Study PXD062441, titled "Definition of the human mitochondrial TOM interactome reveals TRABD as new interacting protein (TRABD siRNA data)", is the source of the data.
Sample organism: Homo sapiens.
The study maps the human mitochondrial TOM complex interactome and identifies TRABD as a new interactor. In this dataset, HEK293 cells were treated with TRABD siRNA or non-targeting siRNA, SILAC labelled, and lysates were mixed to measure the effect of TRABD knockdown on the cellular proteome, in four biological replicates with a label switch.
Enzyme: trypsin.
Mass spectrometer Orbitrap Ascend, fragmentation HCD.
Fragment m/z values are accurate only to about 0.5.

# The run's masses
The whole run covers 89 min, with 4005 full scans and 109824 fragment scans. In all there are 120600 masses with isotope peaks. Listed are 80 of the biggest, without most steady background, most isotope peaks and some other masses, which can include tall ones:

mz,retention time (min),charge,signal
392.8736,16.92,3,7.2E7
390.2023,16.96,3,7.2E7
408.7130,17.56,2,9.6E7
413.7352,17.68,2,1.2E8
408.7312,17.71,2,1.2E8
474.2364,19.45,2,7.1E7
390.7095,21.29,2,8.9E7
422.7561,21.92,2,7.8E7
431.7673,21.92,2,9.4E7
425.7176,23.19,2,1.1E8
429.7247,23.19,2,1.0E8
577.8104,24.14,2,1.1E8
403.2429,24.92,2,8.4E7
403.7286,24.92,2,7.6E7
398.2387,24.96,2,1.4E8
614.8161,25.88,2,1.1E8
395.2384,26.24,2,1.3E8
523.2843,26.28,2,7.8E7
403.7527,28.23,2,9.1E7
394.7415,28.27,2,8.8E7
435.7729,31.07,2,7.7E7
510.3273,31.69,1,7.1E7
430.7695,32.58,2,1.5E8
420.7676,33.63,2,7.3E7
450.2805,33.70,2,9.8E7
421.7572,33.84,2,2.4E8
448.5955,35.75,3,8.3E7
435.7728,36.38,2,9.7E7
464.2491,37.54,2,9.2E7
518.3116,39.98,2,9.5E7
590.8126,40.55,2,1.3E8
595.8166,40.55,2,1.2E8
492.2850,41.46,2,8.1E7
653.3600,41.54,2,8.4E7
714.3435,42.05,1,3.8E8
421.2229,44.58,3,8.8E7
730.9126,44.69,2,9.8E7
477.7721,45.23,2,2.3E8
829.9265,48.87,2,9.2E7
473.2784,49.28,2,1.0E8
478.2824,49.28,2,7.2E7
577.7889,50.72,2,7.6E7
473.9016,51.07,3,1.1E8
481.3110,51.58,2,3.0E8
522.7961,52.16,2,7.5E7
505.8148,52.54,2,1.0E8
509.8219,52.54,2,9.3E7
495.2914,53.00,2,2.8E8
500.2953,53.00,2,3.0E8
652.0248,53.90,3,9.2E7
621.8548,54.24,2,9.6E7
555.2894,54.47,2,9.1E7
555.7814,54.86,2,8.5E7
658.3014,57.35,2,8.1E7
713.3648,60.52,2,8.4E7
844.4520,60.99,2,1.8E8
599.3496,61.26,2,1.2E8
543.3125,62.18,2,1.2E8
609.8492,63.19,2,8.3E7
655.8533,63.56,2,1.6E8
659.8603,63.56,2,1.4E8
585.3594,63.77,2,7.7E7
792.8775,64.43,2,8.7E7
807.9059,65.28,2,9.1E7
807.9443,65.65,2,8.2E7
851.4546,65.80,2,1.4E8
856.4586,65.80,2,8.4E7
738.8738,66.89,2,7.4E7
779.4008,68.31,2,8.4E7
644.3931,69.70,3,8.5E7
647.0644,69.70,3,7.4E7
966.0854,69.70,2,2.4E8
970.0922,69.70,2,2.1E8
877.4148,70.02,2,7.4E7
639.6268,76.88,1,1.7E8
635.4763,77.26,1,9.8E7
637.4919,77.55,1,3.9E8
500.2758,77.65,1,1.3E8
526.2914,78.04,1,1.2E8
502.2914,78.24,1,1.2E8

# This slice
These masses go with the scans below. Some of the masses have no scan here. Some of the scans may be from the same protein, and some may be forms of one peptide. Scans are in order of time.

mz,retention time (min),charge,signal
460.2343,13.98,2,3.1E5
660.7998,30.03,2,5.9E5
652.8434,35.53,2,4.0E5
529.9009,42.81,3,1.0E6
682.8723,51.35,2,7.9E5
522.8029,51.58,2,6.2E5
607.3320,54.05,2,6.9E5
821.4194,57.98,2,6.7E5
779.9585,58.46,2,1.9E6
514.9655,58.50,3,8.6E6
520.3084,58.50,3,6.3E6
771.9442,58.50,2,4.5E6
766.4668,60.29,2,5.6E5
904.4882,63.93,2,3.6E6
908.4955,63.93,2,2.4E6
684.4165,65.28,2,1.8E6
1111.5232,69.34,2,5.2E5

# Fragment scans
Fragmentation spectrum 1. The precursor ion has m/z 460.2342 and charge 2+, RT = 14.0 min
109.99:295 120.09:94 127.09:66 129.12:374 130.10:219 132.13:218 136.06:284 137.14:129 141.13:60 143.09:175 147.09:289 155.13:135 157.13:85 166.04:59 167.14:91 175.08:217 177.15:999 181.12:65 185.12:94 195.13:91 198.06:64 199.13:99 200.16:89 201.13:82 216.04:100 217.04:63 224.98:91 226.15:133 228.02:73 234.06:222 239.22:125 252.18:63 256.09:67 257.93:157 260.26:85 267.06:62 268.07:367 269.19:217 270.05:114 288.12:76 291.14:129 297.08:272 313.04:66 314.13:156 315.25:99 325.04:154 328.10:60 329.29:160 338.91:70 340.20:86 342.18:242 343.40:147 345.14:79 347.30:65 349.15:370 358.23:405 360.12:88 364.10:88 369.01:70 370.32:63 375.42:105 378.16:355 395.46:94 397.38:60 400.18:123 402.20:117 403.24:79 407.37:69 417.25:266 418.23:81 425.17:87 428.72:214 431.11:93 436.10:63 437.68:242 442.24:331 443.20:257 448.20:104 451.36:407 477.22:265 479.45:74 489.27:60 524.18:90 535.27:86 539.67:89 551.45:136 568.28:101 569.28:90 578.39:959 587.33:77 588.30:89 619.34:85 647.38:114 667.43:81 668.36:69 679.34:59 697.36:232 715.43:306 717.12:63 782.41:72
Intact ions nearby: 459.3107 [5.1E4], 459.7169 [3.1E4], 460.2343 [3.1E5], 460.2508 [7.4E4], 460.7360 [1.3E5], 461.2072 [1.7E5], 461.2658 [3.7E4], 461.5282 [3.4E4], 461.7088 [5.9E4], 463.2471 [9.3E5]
Marked peaks:
  109.99 Imm-H
  120.09 Imm-F
  129.12 y1-H2O
  147.09 y1
  177.15 a1
  234.06 y2
  291.14 y3
  314.13 a2
  342.18 b2
  358.23 y7^2+
  378.16 y4
  425.17 b3-H2O
  443.20 b3
  451.36 precursor-H2O^2+
  477.22 y5
  578.39 y6
  697.36 y7-H2O
  715.43 y7
Candidate: [Carbamidomethyl]-FHTVSGSK, 85%
Source protein: Heterogeneous nuclear ribonucleoprotein A/B (HNRNPAB, Q99729)

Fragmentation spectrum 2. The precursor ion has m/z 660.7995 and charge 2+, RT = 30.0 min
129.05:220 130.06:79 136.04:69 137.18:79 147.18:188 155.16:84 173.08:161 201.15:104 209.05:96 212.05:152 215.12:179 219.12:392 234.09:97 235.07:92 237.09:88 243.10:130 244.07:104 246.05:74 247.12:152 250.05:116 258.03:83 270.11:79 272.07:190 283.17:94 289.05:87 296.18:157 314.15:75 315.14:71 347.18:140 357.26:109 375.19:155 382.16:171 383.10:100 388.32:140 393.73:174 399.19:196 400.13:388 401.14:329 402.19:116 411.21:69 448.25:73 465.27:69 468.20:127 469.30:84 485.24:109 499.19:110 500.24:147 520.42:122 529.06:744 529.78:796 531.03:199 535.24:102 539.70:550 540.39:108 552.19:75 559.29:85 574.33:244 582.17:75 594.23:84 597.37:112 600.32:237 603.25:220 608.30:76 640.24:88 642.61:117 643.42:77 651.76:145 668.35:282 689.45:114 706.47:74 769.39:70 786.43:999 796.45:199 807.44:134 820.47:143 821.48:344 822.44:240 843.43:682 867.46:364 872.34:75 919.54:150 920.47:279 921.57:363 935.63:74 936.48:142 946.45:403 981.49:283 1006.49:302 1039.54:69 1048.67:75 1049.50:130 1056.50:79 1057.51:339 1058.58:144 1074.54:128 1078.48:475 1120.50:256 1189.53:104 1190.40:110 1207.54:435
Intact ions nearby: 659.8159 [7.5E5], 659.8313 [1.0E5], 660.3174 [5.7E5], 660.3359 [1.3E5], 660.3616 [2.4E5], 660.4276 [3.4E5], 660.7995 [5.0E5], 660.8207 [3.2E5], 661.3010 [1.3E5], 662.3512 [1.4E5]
Marked peaks:
  136.04 Imm-Y
  137.18 y1-H2O
  155.16 y1
  173.08 a2
  201.15 b2
  270.11 y2
  357.26 y3
  393.73 y6^2+
  485.24 y4
  535.24 b5
  582.17 y5-H2O
  600.32 y5
  651.76 precursor-H2O^2+
  769.39 y6-NH3
  786.43 y6
  843.43 y7
  936.48 a8
  946.45 b8-H2O
  1006.49 y8
  1120.50 y9
  1189.53 y10-H2O
  1207.54 y10
Candidate: ISNYGWDQSDK[Label:13C(6)15N(2)], 99%
Source protein: Calcyclin-binding protein (CACYBP, Q9HB71)

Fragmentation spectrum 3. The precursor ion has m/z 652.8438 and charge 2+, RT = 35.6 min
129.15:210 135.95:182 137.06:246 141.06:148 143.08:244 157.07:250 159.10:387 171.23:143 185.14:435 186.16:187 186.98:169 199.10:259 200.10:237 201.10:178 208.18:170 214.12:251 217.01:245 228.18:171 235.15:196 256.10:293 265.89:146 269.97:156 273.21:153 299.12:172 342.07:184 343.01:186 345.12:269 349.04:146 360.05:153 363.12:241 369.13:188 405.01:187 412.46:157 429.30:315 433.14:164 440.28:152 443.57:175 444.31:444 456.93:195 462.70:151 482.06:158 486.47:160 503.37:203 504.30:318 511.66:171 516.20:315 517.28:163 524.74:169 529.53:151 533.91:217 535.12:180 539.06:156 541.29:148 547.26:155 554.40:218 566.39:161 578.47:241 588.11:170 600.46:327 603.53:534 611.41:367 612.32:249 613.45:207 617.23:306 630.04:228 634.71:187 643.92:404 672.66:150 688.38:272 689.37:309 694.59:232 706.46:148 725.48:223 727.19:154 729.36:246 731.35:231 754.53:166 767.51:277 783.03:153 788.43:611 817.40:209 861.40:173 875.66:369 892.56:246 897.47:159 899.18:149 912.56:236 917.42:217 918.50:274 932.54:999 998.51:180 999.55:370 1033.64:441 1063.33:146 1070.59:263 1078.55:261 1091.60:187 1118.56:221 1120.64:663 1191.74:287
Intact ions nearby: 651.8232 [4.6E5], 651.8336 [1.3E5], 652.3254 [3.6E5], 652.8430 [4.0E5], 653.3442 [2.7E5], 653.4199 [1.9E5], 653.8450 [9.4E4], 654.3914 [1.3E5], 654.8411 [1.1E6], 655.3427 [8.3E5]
Marked peaks:
  157.07 a2
  185.14 y1 or b2
  256.10 y2
  369.13 y3
  516.20 y4
  603.53 y5
  643.92 precursor-H2O^2+
  731.35 y6
  788.43 y7
  875.66 y8
  918.50 b10-H2O
  932.54 y9
  1033.64 y10
  1120.64 y11
  1191.74 y12
Candidate: LASTGSGQSFLAR[Label:13C(6)15N(4)], 99%
Source protein: Protein Hook homolog 3 (HOOK3, Q86VS8)

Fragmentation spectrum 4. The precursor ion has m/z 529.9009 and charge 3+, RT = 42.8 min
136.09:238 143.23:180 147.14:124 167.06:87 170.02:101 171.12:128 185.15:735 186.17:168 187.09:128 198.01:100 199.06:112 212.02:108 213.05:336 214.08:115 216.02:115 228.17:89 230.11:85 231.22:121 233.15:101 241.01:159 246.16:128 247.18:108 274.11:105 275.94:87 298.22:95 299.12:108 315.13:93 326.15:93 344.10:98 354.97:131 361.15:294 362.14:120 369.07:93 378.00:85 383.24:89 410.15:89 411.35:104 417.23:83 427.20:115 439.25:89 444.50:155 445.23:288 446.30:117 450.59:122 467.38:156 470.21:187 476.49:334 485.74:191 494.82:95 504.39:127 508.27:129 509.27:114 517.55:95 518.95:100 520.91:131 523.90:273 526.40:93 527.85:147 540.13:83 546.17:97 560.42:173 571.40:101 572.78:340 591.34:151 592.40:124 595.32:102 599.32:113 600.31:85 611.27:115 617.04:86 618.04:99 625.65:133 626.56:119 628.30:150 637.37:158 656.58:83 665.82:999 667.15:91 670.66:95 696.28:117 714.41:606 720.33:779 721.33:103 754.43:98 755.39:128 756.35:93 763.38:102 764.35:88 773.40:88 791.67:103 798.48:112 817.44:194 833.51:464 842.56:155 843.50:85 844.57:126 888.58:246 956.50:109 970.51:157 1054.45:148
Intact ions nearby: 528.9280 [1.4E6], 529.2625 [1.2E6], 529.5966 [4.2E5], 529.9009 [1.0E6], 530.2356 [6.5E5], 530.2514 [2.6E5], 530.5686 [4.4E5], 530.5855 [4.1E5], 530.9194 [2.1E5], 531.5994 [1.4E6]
Marked peaks:
  185.15 y1
  230.11 a2
  298.22 y2
  315.13 b3
  417.23 y6^2+
  445.23 y3
  446.30 y3 isotope
  485.74 y7^2+
  560.42 y4
  665.82 y11^2+
  714.41 y12^2+
  720.33 y5
  721.33 y5 isotope
  755.39 b7
  833.51 y6
  970.51 y7
Candidate: C[Carbamidomethyl]PGESSHIC[Carbamidomethyl]DFIR[Label:13C(6)15N(4)], 99%
Source protein: Palmitoyl-protein thioesterase 1 (PPT1, P50897)

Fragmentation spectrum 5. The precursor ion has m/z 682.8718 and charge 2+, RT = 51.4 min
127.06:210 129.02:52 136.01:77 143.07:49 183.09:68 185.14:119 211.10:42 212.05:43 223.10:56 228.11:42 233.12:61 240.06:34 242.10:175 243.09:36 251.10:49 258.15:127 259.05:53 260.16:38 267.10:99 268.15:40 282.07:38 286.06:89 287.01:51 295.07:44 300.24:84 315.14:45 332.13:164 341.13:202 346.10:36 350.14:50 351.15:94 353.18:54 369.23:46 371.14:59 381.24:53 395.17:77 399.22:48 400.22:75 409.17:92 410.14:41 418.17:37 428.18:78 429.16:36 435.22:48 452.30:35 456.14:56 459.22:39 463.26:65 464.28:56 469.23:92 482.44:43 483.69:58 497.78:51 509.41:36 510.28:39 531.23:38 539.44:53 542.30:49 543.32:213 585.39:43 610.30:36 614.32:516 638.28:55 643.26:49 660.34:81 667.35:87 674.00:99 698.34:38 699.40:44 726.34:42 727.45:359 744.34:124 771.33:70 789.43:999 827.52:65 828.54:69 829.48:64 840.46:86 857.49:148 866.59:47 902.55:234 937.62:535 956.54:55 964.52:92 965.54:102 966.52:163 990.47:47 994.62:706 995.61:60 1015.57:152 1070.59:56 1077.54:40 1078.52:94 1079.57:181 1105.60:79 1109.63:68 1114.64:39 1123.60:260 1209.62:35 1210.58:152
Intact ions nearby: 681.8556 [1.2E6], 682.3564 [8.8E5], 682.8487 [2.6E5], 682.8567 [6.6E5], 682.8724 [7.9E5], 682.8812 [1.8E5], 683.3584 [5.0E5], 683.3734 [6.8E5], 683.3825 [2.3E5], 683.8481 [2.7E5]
Marked peaks:
  129.02 b2
  185.14 y1
  242.10 y2 or b3
  341.13 y3
  353.18 b4-H2O
  371.14 b4
  400.22 a5
  428.18 b5
  469.23 y9^2+
  497.78 y10^2+
  543.32 y5
  614.32 y6
  638.28 b7
  674.00 precursor-H2O^2+
  727.45 y7
  840.46 y8
  937.62 y9
  994.62 y10
  995.61 y10 isotope
  1123.60 y11 or b12
Candidate: AGIEGPLLASDVGR[Label:13C(6)15N(4)], 99%
Source protein: Protein SON (SON, P18583)

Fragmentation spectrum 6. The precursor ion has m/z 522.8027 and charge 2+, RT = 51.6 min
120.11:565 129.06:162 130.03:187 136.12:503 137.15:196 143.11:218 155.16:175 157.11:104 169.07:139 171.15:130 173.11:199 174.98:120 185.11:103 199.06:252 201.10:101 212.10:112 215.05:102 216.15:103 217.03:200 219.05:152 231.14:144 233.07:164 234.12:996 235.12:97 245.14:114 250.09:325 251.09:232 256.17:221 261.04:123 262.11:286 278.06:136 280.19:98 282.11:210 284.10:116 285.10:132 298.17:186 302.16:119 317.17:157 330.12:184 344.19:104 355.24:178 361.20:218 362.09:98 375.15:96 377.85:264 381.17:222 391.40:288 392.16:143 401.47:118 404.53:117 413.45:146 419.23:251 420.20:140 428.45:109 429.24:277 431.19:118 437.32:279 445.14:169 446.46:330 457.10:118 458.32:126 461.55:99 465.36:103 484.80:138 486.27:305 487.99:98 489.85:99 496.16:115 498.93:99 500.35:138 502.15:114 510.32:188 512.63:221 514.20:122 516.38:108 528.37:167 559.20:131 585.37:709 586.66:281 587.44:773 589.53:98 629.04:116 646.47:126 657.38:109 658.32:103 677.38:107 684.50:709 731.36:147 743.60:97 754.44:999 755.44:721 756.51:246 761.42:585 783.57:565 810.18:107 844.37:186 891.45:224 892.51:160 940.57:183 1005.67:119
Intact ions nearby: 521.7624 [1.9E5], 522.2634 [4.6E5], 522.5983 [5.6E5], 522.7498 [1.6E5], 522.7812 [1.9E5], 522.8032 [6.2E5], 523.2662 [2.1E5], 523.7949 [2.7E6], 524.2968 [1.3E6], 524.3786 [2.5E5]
Marked peaks:
  120.11 Imm-F
  155.16 y1
  234.12 a2
  245.14 b2-NH3
  256.17 y2
  262.11 b2
  344.19 b3-NH3
  355.24 y3
  361.20 b3
  486.27 y4
  585.37 y5
  684.50 y6
  783.57 y7
Candidate: NFVVVMVTK[Label:13C(6)15N(2)], 99%
Source protein: UV excision repair protein RAD23 homolog B (RAD23B, P54727) (or a close relative)

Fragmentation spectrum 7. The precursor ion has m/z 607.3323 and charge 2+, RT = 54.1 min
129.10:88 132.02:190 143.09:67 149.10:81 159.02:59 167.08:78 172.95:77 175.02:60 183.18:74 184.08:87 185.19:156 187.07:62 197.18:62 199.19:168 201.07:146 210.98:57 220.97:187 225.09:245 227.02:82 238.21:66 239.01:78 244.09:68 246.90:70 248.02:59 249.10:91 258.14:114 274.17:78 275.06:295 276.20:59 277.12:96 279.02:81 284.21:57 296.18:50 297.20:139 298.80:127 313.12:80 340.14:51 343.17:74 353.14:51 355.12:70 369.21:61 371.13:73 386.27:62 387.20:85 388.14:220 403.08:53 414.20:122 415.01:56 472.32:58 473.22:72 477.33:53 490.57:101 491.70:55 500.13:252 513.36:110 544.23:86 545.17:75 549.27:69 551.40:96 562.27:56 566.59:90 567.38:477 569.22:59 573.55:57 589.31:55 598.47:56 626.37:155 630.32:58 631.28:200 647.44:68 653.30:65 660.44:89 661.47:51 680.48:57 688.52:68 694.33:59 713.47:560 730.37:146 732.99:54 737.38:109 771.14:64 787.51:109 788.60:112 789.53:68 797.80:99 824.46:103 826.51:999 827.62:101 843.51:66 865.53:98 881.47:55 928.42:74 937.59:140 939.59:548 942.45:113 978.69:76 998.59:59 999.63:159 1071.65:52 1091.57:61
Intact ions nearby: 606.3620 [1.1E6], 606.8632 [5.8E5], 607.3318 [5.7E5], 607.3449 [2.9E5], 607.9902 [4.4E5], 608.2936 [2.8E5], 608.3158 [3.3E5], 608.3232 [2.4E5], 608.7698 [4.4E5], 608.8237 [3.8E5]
Marked peaks:
  167.08 y1-H2O
  185.19 y1
  258.14 b2-NH3
  275.06 b2
  296.18 y2-NH3
  313.12 y2
  371.13 b3-NH3
  388.14 b3
  414.20 y3
  473.22 a4
  513.36 y4
  626.37 y5
  713.47 y6
  826.51 y7
  827.62 y7 isotope
  939.59 y8
Candidate: NC[Carbamidomethyl]IISLVTQR[Label:13C(6)15N(4)], 99%
Source protein: Exosome complex component RRP4 (EXOSC2, Q13868)

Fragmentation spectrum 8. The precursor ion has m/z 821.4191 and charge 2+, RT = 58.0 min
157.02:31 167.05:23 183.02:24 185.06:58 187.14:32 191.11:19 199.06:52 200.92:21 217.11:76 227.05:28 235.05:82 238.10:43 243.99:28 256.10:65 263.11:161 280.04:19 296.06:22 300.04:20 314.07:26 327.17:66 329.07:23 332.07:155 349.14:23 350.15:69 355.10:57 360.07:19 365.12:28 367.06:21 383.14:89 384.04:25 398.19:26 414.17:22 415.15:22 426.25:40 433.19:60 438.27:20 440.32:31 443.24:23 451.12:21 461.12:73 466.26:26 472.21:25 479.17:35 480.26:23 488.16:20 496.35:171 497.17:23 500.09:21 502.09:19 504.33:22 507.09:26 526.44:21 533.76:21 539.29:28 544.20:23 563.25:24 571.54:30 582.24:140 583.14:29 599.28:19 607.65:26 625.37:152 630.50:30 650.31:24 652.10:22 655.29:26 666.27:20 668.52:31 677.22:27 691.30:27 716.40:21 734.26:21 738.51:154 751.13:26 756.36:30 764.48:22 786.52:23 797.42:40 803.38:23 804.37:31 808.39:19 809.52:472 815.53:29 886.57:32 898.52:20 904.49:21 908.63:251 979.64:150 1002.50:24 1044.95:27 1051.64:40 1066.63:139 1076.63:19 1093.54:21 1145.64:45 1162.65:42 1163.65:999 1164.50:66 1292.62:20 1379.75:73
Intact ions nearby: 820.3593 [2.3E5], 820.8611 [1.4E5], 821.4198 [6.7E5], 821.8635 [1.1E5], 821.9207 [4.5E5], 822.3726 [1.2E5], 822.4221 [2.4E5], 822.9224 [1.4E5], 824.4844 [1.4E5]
Marked peaks:
  185.06 y1
  235.05 a2
  263.11 b2
  332.07 b3-H2O
  350.15 b3
  383.14 y3
  384.04 y3 isotope
  451.12 a4
  461.12 b4-H2O
  479.17 b4
  496.35 y4
  497.17 y4 isotope
  582.24 y11^2+
  625.37 y5
  716.40 b7-H2O
  734.26 b7
  738.51 y6
  809.52 y7
  904.49 b9
  908.63 y8
  979.64 y9
  1066.63 y10
  1145.64 y11-H2O
  1163.65 y11
  1164.50 y11 isotope
  1379.75 y13
Candidate: FDSEPSAVALELPTR[Label:13C(6)15N(4)], 99%
Source protein: Protein SON (SON, P18583)

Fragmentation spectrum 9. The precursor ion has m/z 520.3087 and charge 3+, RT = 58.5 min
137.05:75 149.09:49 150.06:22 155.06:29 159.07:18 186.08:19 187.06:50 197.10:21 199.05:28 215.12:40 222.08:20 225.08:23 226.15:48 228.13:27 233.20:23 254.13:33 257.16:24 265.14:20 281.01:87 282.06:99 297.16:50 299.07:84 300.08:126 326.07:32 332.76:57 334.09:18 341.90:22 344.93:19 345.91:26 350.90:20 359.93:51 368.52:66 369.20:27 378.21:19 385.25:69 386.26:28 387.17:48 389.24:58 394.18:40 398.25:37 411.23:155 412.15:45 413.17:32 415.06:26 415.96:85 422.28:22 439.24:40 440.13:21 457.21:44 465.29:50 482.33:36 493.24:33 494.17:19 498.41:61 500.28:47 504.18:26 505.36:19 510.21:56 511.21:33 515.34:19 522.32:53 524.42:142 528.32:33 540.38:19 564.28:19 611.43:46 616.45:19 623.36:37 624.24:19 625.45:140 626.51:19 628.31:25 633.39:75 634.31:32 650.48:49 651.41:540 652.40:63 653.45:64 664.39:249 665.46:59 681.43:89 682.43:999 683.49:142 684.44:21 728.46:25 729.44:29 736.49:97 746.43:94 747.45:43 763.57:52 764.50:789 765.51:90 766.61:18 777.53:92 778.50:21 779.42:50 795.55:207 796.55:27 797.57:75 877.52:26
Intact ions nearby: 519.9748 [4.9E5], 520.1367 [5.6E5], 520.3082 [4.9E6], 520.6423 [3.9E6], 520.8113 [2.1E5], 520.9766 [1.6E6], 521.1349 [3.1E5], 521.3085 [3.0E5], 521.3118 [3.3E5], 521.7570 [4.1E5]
Marked peaks:
  226.15 y2
  265.14 b2
  297.16 y3
  398.25 y8^2+
  411.23 y4
  412.15 y4 isotope
  465.29 b4
  522.32 b5
  524.42 y5
  625.45 y6
  626.51 y6 isotope
  633.39 b6-H2O
  634.31 b6-H2O isotope
  651.41 b6
  652.40 b6 isotope
  682.43 y7
  683.49 y7 isotope
  746.43 b7-H2O
  764.50 b7
  765.51 b7 isotope
  777.53 y8-H2O
  795.55 y8
  796.55 y8 isotope
  877.52 b8
Candidate: K[Label:13C(6)15N(2)]QSLGELIGTLNAAK[Label:13C(6)15N(2)], 99%
Source protein: Triosephosphate isomerase (TPI1, P60174)

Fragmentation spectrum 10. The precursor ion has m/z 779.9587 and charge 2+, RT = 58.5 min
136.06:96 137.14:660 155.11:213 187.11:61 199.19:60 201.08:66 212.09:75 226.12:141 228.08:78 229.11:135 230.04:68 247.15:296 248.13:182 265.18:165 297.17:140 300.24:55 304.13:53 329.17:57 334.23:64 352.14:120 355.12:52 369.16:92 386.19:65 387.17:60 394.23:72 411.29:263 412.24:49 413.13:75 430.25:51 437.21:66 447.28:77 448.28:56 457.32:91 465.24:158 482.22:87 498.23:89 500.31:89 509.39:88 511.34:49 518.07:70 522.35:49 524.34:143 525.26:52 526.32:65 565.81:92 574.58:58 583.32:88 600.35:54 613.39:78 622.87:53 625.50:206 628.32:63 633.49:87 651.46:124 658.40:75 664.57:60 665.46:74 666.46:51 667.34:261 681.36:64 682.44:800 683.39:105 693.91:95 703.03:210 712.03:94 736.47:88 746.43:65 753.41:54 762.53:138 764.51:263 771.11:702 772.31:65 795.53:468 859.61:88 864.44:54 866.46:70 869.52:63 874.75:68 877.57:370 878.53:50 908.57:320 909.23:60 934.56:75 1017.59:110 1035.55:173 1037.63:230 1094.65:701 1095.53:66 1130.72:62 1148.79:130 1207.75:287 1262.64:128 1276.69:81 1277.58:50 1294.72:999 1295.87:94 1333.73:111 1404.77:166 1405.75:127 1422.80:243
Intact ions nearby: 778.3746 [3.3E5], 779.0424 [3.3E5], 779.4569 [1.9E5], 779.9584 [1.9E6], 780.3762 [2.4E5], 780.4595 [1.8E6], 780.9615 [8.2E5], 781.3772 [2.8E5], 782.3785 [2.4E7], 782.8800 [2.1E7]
The same neutral mass as scan 9, at another charge and at about the same time. Shared peaks include scan 9's b8, y2, y3, y4, y5, y6, y7 and y8.
Marked peaks:
  137.14 y1-H2O
  155.11 y1
  226.12 y2
  247.15 b2-H2O
  265.18 b2
  297.17 y3
  334.23 b3-H2O
  352.14 b3
  394.23 y4-NH3
  411.29 y4
  412.24 y4 isotope
  437.21 a4
  447.28 b4-H2O
  465.24 b4
  522.35 b5
  524.34 y5
  525.26 y5 isotope
  625.50 y6
  633.49 b6-H2O
  651.46 b6
  665.46 y7-NH3
  682.44 y7
  683.39 y7 isotope
  703.03 b14^2+ or y14-H2O^2+
  712.03 y14^2+
  736.47 a7
  746.43 b7-H2O
  764.51 b7
  771.11 precursor-H2O^2+
  795.53 y8
  859.61 b8-H2O
  877.57 b8
  878.53 b8 isotope
  908.57 y9
  934.56 b9
  1017.59 b10-H2O
  1035.55 b10
  1037.63 y10
  1094.65 y11
  1095.53 y11 isotope
  1130.72 b11-H2O
  1148.79 b11
  1207.75 y12
  1262.64 b12
  1294.72 y13
  1295.87 y13 isotope
  1333.73 b13
  1404.77 b14
  1422.80 y14
Candidate: K[Label:13C(6)15N(2)]QSLGELIGTLNAAK[Label:13C(6)15N(2)], 99%
Source protein: Triosephosphate isomerase (TPI1, P60174)

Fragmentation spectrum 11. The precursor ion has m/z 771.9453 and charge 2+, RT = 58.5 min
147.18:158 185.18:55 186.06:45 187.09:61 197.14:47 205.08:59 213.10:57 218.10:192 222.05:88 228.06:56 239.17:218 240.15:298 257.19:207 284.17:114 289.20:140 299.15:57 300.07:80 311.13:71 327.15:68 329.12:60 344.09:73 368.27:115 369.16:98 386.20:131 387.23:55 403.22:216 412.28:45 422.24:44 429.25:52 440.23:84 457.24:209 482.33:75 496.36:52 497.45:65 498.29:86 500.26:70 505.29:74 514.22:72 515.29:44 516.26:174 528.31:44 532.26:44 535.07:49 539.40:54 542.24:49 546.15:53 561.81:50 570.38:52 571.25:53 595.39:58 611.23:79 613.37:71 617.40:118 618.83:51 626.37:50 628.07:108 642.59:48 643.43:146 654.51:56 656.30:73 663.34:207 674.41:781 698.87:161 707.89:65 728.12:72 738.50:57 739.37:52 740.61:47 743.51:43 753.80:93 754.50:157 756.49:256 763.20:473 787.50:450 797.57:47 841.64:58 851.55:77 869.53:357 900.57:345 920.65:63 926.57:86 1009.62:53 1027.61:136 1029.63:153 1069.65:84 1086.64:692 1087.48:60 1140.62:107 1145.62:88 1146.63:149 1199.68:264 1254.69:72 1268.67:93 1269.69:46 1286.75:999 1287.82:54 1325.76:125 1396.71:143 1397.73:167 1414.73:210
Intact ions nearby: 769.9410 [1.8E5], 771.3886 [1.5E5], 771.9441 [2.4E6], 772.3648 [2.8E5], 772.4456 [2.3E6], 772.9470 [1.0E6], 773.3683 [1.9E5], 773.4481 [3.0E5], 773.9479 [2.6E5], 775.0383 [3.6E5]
Marked peaks:
  147.18 y1
  218.10 y2
  239.17 b2-H2O
  240.15 b2-NH3
  257.19 b2
  289.20 y3
  327.15 b3-NH3
  344.09 b3
  386.20 y4-NH3
  403.22 y4
  429.25 a4
  440.23 b4-NH3
  457.24 b4
  496.36 b5-H2O
  498.29 y5-H2O
  516.26 y5
  617.40 y6
  626.37 b6-NH3
  628.07 b12^2+
  643.43 b6
  656.30 y7-H2O
  674.41 y7
  698.87 b14^2+ or y14-H2O^2+
  707.89 y14^2+
  738.50 b7-H2O
  756.49 b7
  763.20 precursor-H2O^2+
  787.50 y8
  851.55 b8-H2O
  869.53 b8
  900.57 y9
  926.57 b9
  1009.62 b10-H2O
  1027.61 b10
  1029.63 y10
  1069.65 y11-NH3
  1086.64 y11
  1087.48 y11 isotope
  1140.62 b11
  1199.68 y12
  1254.69 b12
  1268.67 y13-H2O
  1286.75 y13
  1287.82 y13 isotope
  1325.76 b13
  1396.71 b14
  1397.73 y14-NH3
  1414.73 y14
Candidate: KQSLGELIGTLNAAK, 99%
Source protein: Triosephosphate isomerase (TPI1, P60174)

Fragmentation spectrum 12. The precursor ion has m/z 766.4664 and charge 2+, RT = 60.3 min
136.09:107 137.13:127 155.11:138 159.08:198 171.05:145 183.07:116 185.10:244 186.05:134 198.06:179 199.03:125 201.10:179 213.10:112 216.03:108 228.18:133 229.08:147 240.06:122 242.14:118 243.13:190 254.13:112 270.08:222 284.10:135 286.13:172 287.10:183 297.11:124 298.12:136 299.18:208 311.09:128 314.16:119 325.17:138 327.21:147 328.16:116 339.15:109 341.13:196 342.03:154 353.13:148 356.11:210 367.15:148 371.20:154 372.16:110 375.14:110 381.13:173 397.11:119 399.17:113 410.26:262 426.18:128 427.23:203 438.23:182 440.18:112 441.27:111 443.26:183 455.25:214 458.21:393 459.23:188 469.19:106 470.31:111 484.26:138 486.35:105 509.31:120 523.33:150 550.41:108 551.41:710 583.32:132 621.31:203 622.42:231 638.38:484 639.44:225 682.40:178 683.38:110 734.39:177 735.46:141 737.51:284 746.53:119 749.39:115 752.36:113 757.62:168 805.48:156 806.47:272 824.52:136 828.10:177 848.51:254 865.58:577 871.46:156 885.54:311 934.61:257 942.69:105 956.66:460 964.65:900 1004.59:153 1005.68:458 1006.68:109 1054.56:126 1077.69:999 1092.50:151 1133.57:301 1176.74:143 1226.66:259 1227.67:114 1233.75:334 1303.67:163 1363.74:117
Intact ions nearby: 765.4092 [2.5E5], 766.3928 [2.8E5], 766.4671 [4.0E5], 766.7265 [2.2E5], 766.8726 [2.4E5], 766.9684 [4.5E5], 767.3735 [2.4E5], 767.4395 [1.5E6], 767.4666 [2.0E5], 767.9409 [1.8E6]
Marked peaks:
  137.13 y1-H2O
  155.11 y1
  171.05 b2
  254.13 y2
  299.18 b3
  339.15 b4-NH3
  356.11 b4
  367.15 y3
  427.23 a5
  438.23 b5-NH3
  455.25 b5
  550.41 b6-H2O
  551.41 y5
  638.38 y6
  639.44 y6 isotope
  737.51 y7
  757.62 precursor-H2O^2+
  848.51 y8-NH3
  865.58 y8
  964.65 y9
  1077.69 y10
  1176.74 y11
  1233.75 y12
Candidate: LGQGVLVQVSPSLVK[Label:13C(6)15N(2)], 99%
Source protein: Exosome complex component RRP4 (EXOSC2, Q13868)

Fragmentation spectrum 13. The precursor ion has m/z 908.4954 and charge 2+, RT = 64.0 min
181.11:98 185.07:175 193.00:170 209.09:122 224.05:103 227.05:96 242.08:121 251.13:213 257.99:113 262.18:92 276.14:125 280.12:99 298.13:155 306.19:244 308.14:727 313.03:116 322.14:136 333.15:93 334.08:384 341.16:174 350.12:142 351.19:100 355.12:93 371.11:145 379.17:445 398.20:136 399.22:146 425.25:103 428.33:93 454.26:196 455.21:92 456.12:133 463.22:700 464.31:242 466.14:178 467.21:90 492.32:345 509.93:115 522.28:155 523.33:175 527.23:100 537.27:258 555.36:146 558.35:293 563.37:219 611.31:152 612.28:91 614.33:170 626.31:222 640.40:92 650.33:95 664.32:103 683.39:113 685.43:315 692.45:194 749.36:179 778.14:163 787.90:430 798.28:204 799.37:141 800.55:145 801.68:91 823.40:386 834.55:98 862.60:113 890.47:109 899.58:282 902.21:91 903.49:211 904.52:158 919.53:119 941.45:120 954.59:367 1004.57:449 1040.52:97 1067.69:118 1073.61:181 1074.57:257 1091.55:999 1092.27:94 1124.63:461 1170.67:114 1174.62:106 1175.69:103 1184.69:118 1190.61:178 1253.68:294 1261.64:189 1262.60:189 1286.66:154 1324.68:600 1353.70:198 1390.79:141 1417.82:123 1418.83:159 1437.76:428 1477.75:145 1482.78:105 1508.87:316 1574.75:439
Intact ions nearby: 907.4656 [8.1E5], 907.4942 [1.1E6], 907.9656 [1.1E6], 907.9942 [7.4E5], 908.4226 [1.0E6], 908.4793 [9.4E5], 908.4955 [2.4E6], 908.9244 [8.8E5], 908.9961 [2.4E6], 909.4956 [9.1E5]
Marked peaks:
  280.12 a3
  308.14 b3
  341.16 y3
  379.17 b4
  454.26 y4
  492.32 b5
  563.37 b6
  614.33 y5
  664.32 a7
  685.43 y6
  692.45 b7
  749.36 b8
  823.40 y16^2+
  862.60 b9
  899.58 precursor-H2O^2+
  919.53 b10
  954.59 y9
  1067.69 y10
  1124.63 y11
  1184.69 b13-H2O
  1253.68 y12
  1324.68 y13
  1437.76 y14
  1508.87 y15
Candidate: VAHALAEGLGVIAC[Carbamidomethyl]IGEK[Label:13C(6)15N(2)], 99%
Source protein: Triosephosphate isomerase (TPI1, P60174)

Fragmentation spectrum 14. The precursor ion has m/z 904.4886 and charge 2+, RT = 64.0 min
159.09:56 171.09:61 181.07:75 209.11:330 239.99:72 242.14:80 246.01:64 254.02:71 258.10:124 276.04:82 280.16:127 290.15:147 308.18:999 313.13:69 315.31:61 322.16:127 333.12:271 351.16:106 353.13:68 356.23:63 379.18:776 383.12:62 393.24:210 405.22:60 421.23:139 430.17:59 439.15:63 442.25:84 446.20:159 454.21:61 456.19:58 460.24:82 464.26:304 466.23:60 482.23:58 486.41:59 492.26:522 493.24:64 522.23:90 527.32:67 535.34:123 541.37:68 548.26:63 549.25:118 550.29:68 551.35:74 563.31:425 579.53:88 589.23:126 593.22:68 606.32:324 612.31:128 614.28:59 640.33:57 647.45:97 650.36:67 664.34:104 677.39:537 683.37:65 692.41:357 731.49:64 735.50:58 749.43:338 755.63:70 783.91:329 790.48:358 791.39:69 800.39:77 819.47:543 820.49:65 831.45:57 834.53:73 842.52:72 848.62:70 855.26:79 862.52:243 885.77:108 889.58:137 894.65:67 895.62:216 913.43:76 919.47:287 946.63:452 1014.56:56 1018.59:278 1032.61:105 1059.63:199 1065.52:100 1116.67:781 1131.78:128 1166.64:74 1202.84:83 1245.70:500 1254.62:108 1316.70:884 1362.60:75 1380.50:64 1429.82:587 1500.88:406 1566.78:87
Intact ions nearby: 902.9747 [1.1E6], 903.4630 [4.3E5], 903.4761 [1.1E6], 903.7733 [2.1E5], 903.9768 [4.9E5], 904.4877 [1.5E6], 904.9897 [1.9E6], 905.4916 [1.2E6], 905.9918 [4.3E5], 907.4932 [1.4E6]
Against scan 13, the neutral mass is about 8.01 Da lighter. Recurring here: that scan's b3, b4, b5, b6, b7, b8, b9 and b10. Shifted by that mass: scan 13's y3 to 333.12, y4 to 446.20, y5 to 606.32, y6 to 677.39, y9 to 946.63.
Marked peaks:
  171.09 b2
  258.10 y2-H2O
  276.04 y2
  280.16 a3
  290.15 b3-H2O
  308.18 b3
  333.12 y3
  351.16 a4
  379.18 b4
  446.20 y4
  460.24 b10^2+
  492.26 b5
  493.24 b5 isotope
  535.34 a6
  563.31 b6
  589.23 y5-NH3
  606.32 y5
  664.34 a7
  677.39 y6
  692.41 b7
  731.49 b8-H2O
  749.43 b8
  790.48 y7
  791.39 y7 isotope
  819.47 y16^2+
  834.53 a9
  862.52 b9
  889.58 y8
  895.62 precursor-H2O^2+
  919.47 b10
  946.63 y9
  1018.59 b11
  1059.63 y10
  1116.67 y11
  1131.78 b12
  1202.84 b13
  1245.70 y12
  1316.70 y13
  1429.82 y14
  1500.88 y15
Candidate: VAHALAEGLGVIAC[Carbamidomethyl]IGEK, 99%
Source protein: Triosephosphate isomerase (TPI1, P60174)

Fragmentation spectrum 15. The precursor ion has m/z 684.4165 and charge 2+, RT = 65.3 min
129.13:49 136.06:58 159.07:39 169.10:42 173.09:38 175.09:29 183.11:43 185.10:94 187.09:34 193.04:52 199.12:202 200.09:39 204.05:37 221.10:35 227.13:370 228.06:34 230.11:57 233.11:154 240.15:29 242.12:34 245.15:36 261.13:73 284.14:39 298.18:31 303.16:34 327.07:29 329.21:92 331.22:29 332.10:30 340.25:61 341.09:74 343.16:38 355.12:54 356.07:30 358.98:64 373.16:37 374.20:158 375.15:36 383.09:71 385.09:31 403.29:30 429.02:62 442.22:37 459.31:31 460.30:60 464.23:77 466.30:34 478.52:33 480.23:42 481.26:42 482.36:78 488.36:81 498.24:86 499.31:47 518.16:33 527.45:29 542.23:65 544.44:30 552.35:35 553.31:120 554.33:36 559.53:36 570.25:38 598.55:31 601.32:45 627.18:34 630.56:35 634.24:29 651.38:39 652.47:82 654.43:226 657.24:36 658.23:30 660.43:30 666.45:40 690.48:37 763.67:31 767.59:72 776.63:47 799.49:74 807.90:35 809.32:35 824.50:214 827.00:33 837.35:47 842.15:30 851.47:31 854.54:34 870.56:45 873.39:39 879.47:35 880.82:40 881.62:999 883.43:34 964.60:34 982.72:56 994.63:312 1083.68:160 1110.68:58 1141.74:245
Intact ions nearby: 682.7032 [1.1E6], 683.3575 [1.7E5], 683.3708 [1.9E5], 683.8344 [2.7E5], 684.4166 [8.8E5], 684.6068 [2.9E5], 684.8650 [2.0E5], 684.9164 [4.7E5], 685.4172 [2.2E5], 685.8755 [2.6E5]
Marked peaks:
  185.10 y1
  199.12 a2
  227.13 b2
  284.14 y2
  374.20 b3
  375.15 b3 isotope
  459.31 a4
  482.36 y4
  498.24 y10^2+
  544.44 b5
  553.31 y5
  554.33 y5 isotope
  601.32 b6
  654.43 y6
  767.59 y7
  824.50 y8
  881.62 y9
  994.63 y10
  1141.74 y11
Candidate: ILFIGGITAPTVR[Label:13C(6)15N(4)], 99%
Source protein: Phosphatidylserine synthase 1 (PTDSS1, P48651)

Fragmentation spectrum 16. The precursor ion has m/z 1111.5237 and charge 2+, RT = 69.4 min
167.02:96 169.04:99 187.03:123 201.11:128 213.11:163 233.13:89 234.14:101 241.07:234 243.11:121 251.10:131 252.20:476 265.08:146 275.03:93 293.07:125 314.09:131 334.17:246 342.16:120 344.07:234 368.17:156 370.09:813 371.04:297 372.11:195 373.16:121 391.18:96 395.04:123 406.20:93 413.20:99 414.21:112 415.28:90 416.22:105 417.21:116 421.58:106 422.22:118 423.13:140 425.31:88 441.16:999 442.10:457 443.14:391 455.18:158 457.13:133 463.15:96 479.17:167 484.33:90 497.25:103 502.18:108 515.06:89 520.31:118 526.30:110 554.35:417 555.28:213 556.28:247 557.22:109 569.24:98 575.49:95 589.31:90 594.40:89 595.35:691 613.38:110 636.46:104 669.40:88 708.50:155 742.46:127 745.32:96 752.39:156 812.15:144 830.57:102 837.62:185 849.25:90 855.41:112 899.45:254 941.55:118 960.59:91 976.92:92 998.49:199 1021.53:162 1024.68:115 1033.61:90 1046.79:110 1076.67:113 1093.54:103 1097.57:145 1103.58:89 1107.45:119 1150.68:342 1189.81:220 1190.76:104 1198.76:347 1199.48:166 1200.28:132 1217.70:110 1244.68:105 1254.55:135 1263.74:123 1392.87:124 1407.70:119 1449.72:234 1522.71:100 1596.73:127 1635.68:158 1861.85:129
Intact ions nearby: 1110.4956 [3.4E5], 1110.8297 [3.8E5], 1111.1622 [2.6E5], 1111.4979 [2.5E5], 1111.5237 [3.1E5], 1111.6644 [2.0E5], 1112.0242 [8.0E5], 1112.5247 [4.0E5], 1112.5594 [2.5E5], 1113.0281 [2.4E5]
Marked peaks:
  234.14 y2-H2O
  252.20 y2
  265.08 a2
  275.03 b2-H2O
  293.07 b2
  422.22 b3-H2O
  479.17 b4-H2O
  497.25 b4
  595.35 y5
  708.50 y6
  745.32 a6
  1021.53 y9
  1150.68 y10
  1254.55 b11-H2O
  1263.74 y11
  1392.87 y12
  1449.72 y13
  1596.73 y14
Candidate: EYFGEFGEIEAIELPMDPK[Label:13C(6)15N(2)], 99%
Source protein: Heterogeneous nuclear ribonucleoprotein A/B (HNRNPAB, Q99729)

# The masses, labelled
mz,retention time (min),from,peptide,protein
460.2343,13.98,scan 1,[Carbamidomethyl]-FHTVSGSK,HNRNPAB
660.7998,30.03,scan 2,ISNYGWDQSDK[Label:13C(6)15N(2)],CACYBP
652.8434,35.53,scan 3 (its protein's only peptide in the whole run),LASTGSGQSFLAR[Label:13C(6)15N(4)],HOOK3 (rests on one peptide)
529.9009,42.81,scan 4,C[Carbamidomethyl]PGESSHIC[Carbamidomethyl]DFIR[Label:13C(6)15N(4)],PPT1
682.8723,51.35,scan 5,AGIEGPLLASDVGR[Label:13C(6)15N(4)],SON
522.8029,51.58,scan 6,NFVVVMVTK[Label:13C(6)15N(2)],RAD23B (or a close relative)
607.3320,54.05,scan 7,NC[Carbamidomethyl]IISLVTQR[Label:13C(6)15N(4)],EXOSC2
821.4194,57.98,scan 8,FDSEPSAVALELPTR[Label:13C(6)15N(4)],SON
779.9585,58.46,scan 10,K[Label:13C(6)15N(2)]QSLGELIGTLNAAK[Label:13C(6)15N(2)],TPI1
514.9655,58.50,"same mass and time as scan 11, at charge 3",KQSLGELIGTLNAAK,TPI1
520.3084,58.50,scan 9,K[Label:13C(6)15N(2)]QSLGELIGTLNAAK[Label:13C(6)15N(2)],TPI1
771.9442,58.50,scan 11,KQSLGELIGTLNAAK,TPI1
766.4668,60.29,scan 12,LGQGVLVQVSPSLVK[Label:13C(6)15N(2)],EXOSC2
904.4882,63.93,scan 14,VAHALAEGLGVIAC[Carbamidomethyl]IGEK,TPI1
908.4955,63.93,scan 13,VAHALAEGLGVIAC[Carbamidomethyl]IGEK[Label:13C(6)15N(2)],TPI1
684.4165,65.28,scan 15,ILFIGGITAPTVR[Label:13C(6)15N(4)],PTDSS1
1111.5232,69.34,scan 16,EYFGEFGEIEAIELPMDPK[Label:13C(6)15N(2)],HNRNPAB

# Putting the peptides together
- Scans 1 and 16: 2 peptides of Heterogeneous nuclear ribonucleoprotein A/B (HNRNPAB, Q99729). These scans cover residues 172-190 and 216-223 of its 332 residues.
- Scans 5 and 8: 2 peptides of Protein SON (SON, P18583). These scans cover residues 158-172 and 1750-1763 of its 2426 residues.
- Scans 7 and 12: 2 peptides of Exosome complex component RRP4 (EXOSC2, Q13868). These scans cover residues 166-180 and 239-248 of its 293 residues.
- Scans 9, 10, 11, 13 and 14: 2 peptides of Triosephosphate isomerase (TPI1, P60174). These scans cover residues 19-33 and 114-131 of its 249 residues.